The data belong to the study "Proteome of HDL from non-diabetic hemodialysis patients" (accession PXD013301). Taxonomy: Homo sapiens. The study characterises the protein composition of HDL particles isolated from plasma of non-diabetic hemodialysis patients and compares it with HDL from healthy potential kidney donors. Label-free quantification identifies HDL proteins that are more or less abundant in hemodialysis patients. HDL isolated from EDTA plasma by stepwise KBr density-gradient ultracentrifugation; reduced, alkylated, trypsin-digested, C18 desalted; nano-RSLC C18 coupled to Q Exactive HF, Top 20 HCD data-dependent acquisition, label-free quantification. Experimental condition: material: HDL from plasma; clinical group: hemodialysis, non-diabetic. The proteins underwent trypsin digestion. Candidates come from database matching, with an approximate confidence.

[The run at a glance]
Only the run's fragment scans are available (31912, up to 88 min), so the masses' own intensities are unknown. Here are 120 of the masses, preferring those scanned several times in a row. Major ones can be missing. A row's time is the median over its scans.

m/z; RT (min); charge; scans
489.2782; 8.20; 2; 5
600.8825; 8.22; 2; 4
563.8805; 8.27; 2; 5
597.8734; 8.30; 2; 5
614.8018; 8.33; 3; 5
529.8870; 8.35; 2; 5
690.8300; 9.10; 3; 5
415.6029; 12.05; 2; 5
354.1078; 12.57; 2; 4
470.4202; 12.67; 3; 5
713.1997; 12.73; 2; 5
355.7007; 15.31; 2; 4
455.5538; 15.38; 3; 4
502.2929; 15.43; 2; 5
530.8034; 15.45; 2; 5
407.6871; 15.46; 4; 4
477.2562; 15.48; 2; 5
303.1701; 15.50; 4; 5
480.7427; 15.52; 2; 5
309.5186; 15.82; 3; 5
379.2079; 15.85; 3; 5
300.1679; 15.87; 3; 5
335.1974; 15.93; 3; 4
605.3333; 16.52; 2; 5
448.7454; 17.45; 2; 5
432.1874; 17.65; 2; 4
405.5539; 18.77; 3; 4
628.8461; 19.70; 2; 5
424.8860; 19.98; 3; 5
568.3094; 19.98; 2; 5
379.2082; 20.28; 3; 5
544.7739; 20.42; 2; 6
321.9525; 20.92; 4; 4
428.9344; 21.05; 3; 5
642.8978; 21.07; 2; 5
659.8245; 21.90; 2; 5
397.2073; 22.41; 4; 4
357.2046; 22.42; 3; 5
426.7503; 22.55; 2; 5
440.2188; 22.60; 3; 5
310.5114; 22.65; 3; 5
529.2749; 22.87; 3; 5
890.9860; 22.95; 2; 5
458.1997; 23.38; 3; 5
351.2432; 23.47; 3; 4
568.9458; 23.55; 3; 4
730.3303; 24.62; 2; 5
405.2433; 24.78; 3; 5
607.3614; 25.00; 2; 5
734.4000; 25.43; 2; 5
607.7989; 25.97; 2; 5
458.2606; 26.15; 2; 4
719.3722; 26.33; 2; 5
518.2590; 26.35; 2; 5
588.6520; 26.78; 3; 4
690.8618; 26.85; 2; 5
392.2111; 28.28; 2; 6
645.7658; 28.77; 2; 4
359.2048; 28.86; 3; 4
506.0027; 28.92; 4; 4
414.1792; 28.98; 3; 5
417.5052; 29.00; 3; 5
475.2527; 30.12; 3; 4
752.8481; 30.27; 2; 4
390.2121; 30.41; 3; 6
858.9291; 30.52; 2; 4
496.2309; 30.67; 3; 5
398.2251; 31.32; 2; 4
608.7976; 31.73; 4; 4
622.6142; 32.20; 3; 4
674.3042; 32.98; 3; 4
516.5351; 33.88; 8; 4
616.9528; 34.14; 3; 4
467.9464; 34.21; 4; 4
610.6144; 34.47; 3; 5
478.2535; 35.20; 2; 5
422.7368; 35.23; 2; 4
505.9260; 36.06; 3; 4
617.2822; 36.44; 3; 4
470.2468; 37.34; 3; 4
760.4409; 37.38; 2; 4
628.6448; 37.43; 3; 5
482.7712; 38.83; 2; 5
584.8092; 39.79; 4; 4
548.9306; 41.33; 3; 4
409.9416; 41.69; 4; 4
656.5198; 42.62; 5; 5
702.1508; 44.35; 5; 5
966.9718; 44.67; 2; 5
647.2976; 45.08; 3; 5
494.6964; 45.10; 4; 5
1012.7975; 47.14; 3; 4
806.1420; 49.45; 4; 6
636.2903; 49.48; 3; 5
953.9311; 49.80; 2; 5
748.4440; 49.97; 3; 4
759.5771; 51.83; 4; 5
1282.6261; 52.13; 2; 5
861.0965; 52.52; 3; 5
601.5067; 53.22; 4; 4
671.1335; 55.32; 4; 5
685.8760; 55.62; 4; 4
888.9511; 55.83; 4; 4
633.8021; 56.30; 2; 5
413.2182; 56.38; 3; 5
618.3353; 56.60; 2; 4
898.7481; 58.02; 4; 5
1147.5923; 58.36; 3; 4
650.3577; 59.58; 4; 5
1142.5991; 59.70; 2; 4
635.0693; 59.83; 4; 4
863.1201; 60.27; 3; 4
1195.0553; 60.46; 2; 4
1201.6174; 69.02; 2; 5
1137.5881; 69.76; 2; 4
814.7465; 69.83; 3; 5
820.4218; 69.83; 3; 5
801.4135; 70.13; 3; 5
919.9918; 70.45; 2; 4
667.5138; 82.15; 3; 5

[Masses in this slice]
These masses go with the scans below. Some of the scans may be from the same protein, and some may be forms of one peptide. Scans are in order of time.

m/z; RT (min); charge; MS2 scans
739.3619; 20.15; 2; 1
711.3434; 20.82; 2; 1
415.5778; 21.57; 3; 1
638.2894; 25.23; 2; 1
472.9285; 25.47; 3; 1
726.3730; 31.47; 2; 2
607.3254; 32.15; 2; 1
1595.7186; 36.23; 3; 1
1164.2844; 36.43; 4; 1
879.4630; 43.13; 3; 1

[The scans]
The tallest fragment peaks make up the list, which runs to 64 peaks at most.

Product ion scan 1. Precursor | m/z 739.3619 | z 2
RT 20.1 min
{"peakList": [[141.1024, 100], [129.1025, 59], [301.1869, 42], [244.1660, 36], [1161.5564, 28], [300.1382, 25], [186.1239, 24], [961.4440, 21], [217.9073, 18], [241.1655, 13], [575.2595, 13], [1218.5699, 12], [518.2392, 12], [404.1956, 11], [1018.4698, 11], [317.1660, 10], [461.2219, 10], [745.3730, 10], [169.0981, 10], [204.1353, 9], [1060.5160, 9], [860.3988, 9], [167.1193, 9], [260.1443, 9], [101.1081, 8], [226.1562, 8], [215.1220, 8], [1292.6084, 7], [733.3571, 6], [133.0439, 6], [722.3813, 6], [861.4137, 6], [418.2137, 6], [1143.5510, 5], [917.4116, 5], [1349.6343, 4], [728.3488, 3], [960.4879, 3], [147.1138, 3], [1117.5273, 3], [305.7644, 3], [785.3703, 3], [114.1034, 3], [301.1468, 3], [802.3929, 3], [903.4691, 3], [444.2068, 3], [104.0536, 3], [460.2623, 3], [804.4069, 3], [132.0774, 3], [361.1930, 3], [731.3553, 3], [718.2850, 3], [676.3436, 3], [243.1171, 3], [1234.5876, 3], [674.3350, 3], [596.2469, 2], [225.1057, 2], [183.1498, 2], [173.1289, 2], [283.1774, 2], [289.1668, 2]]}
Potential peptides:
1. (cam)-KMTVTDQVNC(cam)PK, 55%
2. K(cam)MTVTDQVNC(cam)PK, 15%
Localization is not certain.
Identified fragments, assuming the first: 147.1138 -> y1 | 244.1660 -> y2 | 404.1956 -> y3 | 518.2392 -> y4 | 745.3730 -> y6 | 860.3988 -> y7 | 961.4440 -> y8 | 1060.5160 -> y9 | 1161.5564 -> y10 | 1292.6084 -> y11 | 186.1239 -> b1 | 317.1660 -> b2 | 418.2137 -> b3 | 733.3571 -> b6 | 861.4137 -> b7 | 960.4879 -> b8 | 129.1025 -> y1-H2O | 226.1562 -> y2-H2O | 728.3488 -> y6-NH3 | 1143.5510 -> y10-H2O | 300.1382 -> b2-NH3 | 289.1668 -> a2 | 101.1081 -> imm(K) | 104.0536 -> imm(M) | 133.0439 -> imm(C(cam))

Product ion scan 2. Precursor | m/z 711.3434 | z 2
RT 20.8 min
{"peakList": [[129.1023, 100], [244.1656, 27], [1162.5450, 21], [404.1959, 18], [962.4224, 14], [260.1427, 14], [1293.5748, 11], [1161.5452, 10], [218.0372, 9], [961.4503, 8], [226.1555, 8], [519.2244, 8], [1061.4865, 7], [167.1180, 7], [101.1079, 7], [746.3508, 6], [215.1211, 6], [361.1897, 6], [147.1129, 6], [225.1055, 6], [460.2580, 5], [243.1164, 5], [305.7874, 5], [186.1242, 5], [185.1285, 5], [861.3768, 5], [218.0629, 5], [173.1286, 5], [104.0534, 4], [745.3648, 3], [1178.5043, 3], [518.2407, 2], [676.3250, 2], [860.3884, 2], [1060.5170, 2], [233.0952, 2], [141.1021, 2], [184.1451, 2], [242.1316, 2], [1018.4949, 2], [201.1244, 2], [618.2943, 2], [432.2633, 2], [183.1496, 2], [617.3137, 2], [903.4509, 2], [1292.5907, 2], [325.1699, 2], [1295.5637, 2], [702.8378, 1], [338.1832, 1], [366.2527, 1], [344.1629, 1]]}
Potential peptides:
1. KMTVTDQVN(deam)C(cam)PK, 98%
Identified fragments: 147.1129 -> y1 | 244.1656 -> y2 | 404.1959 -> y3 | 519.2244 -> y4 | 618.2943 -> y5 | 746.3508 -> y6 | 861.3768 -> y7 | 962.4224 -> y8 | 1061.4865 -> y9 | 1162.5450 -> y10 | 1293.5748 -> y11 | 260.1427 -> b2 | 361.1897 -> b3 | 460.2580 -> b4 | 676.3250 -> b6 | 903.4509 -> b8 | 1018.4949 -> b9 | 1178.5043 -> b10 | 129.1023 -> y1-H2O | 226.1555 -> y2-H2O | 242.1316 -> b2-H2O | 243.1164 -> b2-NH3 | 344.1629 -> b3-NH3 | 101.1079 -> a1 | 432.2633 -> a4 | 702.8378 -> prec-NH3 2+ | 173.1286 -> int(TV-CO) | 201.1244 -> int(TV) | 233.0952 -> int(MT) | 104.0534 -> imm(M)

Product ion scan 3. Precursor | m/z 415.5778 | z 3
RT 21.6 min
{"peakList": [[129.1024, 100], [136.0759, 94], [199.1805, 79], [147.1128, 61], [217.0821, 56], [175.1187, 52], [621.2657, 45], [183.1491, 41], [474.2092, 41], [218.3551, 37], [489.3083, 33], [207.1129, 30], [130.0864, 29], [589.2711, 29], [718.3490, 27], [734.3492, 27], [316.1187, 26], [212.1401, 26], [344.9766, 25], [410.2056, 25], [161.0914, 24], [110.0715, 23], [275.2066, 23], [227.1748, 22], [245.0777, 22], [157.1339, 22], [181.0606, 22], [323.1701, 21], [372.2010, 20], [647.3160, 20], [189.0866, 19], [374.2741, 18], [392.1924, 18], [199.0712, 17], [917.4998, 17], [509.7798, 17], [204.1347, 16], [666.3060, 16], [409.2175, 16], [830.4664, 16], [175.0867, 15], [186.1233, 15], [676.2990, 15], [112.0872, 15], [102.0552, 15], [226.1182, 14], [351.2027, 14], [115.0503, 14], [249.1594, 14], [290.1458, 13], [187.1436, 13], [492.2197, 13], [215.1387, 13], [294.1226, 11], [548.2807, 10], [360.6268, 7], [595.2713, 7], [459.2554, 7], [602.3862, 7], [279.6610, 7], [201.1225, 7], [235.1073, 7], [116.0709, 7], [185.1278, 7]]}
Potential peptides:
1. ILTSNNIDVKK, 99%
Identified fragments: 147.1128 -> y1 | 275.2066 -> y2 | 374.2741 -> y3 | 489.3083 -> y4 | 602.3862 -> y5 | 830.4664 -> y7 | 917.4998 -> y8 | 459.2554 -> y8 2+ | 509.7798 -> y9 2+ | 227.1748 -> b2 | 129.1024 -> y1-H2O | 130.0864 -> y1-NH3 | 199.1805 -> a2

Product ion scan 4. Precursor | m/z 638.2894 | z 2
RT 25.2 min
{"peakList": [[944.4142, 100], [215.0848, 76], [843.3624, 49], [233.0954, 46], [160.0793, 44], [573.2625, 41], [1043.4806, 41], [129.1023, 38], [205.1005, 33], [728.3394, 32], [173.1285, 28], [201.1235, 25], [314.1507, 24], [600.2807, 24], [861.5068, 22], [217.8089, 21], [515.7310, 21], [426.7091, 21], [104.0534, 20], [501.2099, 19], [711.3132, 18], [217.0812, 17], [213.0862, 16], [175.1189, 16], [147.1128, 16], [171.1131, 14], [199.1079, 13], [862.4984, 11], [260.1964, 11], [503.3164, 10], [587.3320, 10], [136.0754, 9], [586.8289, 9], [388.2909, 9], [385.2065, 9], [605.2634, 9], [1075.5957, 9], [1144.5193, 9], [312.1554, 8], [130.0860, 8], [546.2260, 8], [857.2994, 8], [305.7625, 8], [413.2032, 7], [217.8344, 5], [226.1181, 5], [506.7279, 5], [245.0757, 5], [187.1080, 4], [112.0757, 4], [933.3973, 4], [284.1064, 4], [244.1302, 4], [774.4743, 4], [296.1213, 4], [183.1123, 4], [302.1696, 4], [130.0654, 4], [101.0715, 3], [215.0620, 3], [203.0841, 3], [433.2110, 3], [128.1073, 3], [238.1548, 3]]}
Potential peptides:
1. MTVTDQVN(-nh3)C(cam)PK, 75%
Identified fragments: 147.1128 -> y1 | 501.2099 -> y4 | 600.2807 -> y5 | 728.3394 -> y6 | 843.3624 -> y7 | 944.4142 -> y8 | 1043.4806 -> y9 | 1144.5193 -> y10 | 233.0954 -> b2 | 433.2110 -> b4 | 129.1023 -> y1-H2O | 130.0860 -> y1-NH3 | 711.3132 -> y6-NH3 | 215.0848 -> b2-H2O | 314.1507 -> b3-H2O | 205.1005 -> a2 | 173.1285 -> int(TV-CO) | 183.1123 -> int(TV-H2O) | 201.1235 -> int(TV) | 217.0812 -> int(TD) | 302.1696 -> int(TVT) | 101.0715 -> imm(Q) | 104.0534 -> imm(M)

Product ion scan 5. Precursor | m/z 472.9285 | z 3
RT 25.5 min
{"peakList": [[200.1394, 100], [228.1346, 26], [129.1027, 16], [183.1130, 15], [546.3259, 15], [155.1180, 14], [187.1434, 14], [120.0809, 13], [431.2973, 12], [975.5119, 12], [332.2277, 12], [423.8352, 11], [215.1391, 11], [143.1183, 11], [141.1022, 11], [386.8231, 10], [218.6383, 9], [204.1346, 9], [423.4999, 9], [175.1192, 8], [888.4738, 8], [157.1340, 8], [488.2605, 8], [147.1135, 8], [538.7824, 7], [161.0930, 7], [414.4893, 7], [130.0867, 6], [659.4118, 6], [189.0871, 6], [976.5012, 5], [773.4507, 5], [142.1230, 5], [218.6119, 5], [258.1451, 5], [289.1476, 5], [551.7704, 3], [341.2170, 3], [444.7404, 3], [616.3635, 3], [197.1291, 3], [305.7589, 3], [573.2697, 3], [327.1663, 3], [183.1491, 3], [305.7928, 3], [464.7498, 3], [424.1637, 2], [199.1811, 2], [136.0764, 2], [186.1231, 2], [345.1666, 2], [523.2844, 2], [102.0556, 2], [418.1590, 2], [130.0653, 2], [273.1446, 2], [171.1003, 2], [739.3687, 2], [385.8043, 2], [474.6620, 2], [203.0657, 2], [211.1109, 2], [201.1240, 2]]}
Potential peptides:
1. NILTSNNIDVK(cm)K, 35%
Identified fragments: 147.1135 -> y1 | 888.4738 -> y7 | 444.7404 -> y7 2+ | 975.5119 -> y8 | 488.2605 -> y8 2+ | 538.7824 -> y9 2+ | 228.1346 -> b2 | 341.2170 -> b3 | 129.1027 -> y1-H2O | 130.0867 -> y1-NH3 | 211.1109 -> b2-NH3 | 739.3687 -> b7-H2O | 200.1394 -> a2

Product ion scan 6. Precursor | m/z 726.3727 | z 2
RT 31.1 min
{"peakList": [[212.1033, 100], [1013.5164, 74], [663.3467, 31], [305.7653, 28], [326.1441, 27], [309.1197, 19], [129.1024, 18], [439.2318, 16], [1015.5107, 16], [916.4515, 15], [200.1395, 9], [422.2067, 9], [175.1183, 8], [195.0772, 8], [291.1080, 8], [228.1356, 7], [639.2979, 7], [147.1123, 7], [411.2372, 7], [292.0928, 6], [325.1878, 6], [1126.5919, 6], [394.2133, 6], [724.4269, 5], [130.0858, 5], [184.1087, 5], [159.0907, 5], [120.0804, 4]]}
Potential peptides:
1. NPNLPPETVDS(fo)LK, 20%
2. NPNLPPET(fo)VDSLK, 15%
Localization is not certain.
Identified fragments, assuming the first: 147.1123 -> y1 | 916.4515 -> y8 | 1013.5164 -> y9 | 1126.5919 -> y10 | 212.1033 -> b2 | 326.1441 -> b3 | 439.2318 -> b4 | 129.1024 -> y1-H2O | 130.0858 -> y1-NH3 | 195.0772 -> b2-NH3 | 309.1197 -> b3-NH3 | 422.2067 -> b4-NH3 | 184.1087 -> a2 | 200.1395 -> int(NL-CO) | 228.1356 -> int(NL) | 325.1878 -> int(PNL) | 639.2979 -> int(PPETVD)

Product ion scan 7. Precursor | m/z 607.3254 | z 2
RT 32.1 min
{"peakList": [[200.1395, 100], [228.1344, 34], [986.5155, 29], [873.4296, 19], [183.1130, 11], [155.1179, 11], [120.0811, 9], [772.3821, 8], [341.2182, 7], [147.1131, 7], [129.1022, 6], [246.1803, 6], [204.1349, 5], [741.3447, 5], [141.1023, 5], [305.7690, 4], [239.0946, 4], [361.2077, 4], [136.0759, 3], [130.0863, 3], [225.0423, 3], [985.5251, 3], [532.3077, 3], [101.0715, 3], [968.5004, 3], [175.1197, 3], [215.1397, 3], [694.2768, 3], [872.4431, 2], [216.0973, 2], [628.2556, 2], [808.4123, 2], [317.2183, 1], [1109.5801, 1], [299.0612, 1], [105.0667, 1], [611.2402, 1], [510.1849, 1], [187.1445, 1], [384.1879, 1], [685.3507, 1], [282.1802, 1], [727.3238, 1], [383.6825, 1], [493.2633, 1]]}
Potential peptides:
1. NILTSNN(-nh3)IDVK, 35%
2. NILTSN(-nh3)NIDVK, 35%
Localization is not certain.
Identified fragments, assuming the first: 147.1131 -> y1 | 246.1803 -> y2 | 361.2077 -> y3 | 685.3507 -> y6 | 772.3821 -> y7 | 873.4296 -> y8 | 986.5155 -> y9 | 228.1344 -> b2 | 341.2182 -> b3 | 129.1022 -> y1-H2O | 130.0863 -> y1-NH3 | 968.5004 -> y9-H2O | 200.1395 -> a2 | 187.1445 -> int(LT-CO) | 215.1397 -> int(LT)

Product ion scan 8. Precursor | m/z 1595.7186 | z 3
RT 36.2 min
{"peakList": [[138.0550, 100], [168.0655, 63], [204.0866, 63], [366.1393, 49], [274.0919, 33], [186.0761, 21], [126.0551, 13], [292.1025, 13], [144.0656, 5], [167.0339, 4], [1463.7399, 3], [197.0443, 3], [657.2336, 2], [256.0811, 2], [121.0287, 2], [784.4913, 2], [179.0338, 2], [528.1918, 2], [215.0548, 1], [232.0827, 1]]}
Potential peptides: no reliable match

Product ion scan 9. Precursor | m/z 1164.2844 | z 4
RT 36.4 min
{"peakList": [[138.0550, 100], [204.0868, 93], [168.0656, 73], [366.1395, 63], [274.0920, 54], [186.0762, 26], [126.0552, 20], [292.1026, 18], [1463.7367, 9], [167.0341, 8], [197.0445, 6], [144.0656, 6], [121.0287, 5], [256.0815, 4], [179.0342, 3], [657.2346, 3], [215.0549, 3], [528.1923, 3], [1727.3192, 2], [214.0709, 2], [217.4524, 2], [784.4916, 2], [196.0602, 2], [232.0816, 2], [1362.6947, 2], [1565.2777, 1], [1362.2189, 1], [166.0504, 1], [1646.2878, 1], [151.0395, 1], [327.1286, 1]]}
Potential peptides: none found

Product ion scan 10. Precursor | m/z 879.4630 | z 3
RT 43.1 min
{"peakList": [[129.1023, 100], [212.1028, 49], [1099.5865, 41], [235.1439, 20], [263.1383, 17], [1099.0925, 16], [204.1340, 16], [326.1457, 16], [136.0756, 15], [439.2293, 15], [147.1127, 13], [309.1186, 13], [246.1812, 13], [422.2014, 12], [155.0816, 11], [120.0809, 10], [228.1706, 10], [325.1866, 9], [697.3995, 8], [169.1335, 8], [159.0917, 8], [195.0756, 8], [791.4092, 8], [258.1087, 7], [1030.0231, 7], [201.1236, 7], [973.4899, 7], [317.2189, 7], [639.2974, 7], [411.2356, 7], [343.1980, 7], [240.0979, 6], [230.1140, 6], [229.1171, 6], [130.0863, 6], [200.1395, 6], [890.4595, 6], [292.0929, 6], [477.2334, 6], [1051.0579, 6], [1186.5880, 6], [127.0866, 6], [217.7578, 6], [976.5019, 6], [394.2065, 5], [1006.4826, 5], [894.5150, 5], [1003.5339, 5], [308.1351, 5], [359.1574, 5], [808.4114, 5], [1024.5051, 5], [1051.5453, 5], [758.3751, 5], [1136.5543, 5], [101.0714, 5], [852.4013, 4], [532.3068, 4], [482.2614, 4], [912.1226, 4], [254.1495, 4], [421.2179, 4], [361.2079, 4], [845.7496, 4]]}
Potential peptides:
1. NPNLPPETVDSLKN(deam)ILTSNNIDVK, 80%
Identified fragments: 147.1127 -> y1 | 246.1812 -> y2 | 361.2079 -> y3 | 890.4595 -> y8 | 1003.5339 -> y9 | 1051.0579 -> y19 2+ | 1099.5865 -> y20 2+ | 212.1028 -> b2 | 326.1457 -> b3 | 439.2293 -> b4 | 129.1023 -> y1-H2O | 130.0863 -> y1-NH3 | 228.1706 -> y2-H2O | 343.1980 -> y3-H2O | 195.0756 -> b2-NH3 | 308.1351 -> b3-H2O | 309.1186 -> b3-NH3 | 421.2179 -> b4-H2O | 422.2014 -> b4-NH3 | 411.2356 -> a4 | 325.1866 -> int(PNL) | 639.2974 -> int(PPETVD)

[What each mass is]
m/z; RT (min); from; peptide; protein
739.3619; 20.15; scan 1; (cam)-KMTVTDQVNC(cam)PK (uncertain); APOD, if the peptide is right
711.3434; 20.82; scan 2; KMTVTDQVN(deam)C(cam)PK; APOD
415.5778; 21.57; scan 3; ILTSNNIDVKK; APOD
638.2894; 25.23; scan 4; MTVTDQVN(-nh3)C(cam)PK (uncertain); APOD, if the peptide is right
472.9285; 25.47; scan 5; NILTSNNIDVK(cm)K (only a guess); APOD, if the peptide is right
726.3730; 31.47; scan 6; NPNLPPETVDS(fo)LK (only a guess); APOD, if the peptide is right
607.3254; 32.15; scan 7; NILTSNN(-nh3)IDVK (only a guess); APOD, if the peptide is right
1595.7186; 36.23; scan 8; unknown; -
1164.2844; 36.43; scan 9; unknown; -
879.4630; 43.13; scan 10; NPNLPPETVDSLKN(deam)ILTSNNIDVK (uncertain); APOD, if the peptide is right

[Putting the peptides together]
- Scans 2 and 3: 2 peptides of Apolipoprotein D (APOD, P05090). These scans cover residues 166-187 of its 189 residues. Scans 1, 4, 5, 6, 7 and 10 may belong here too.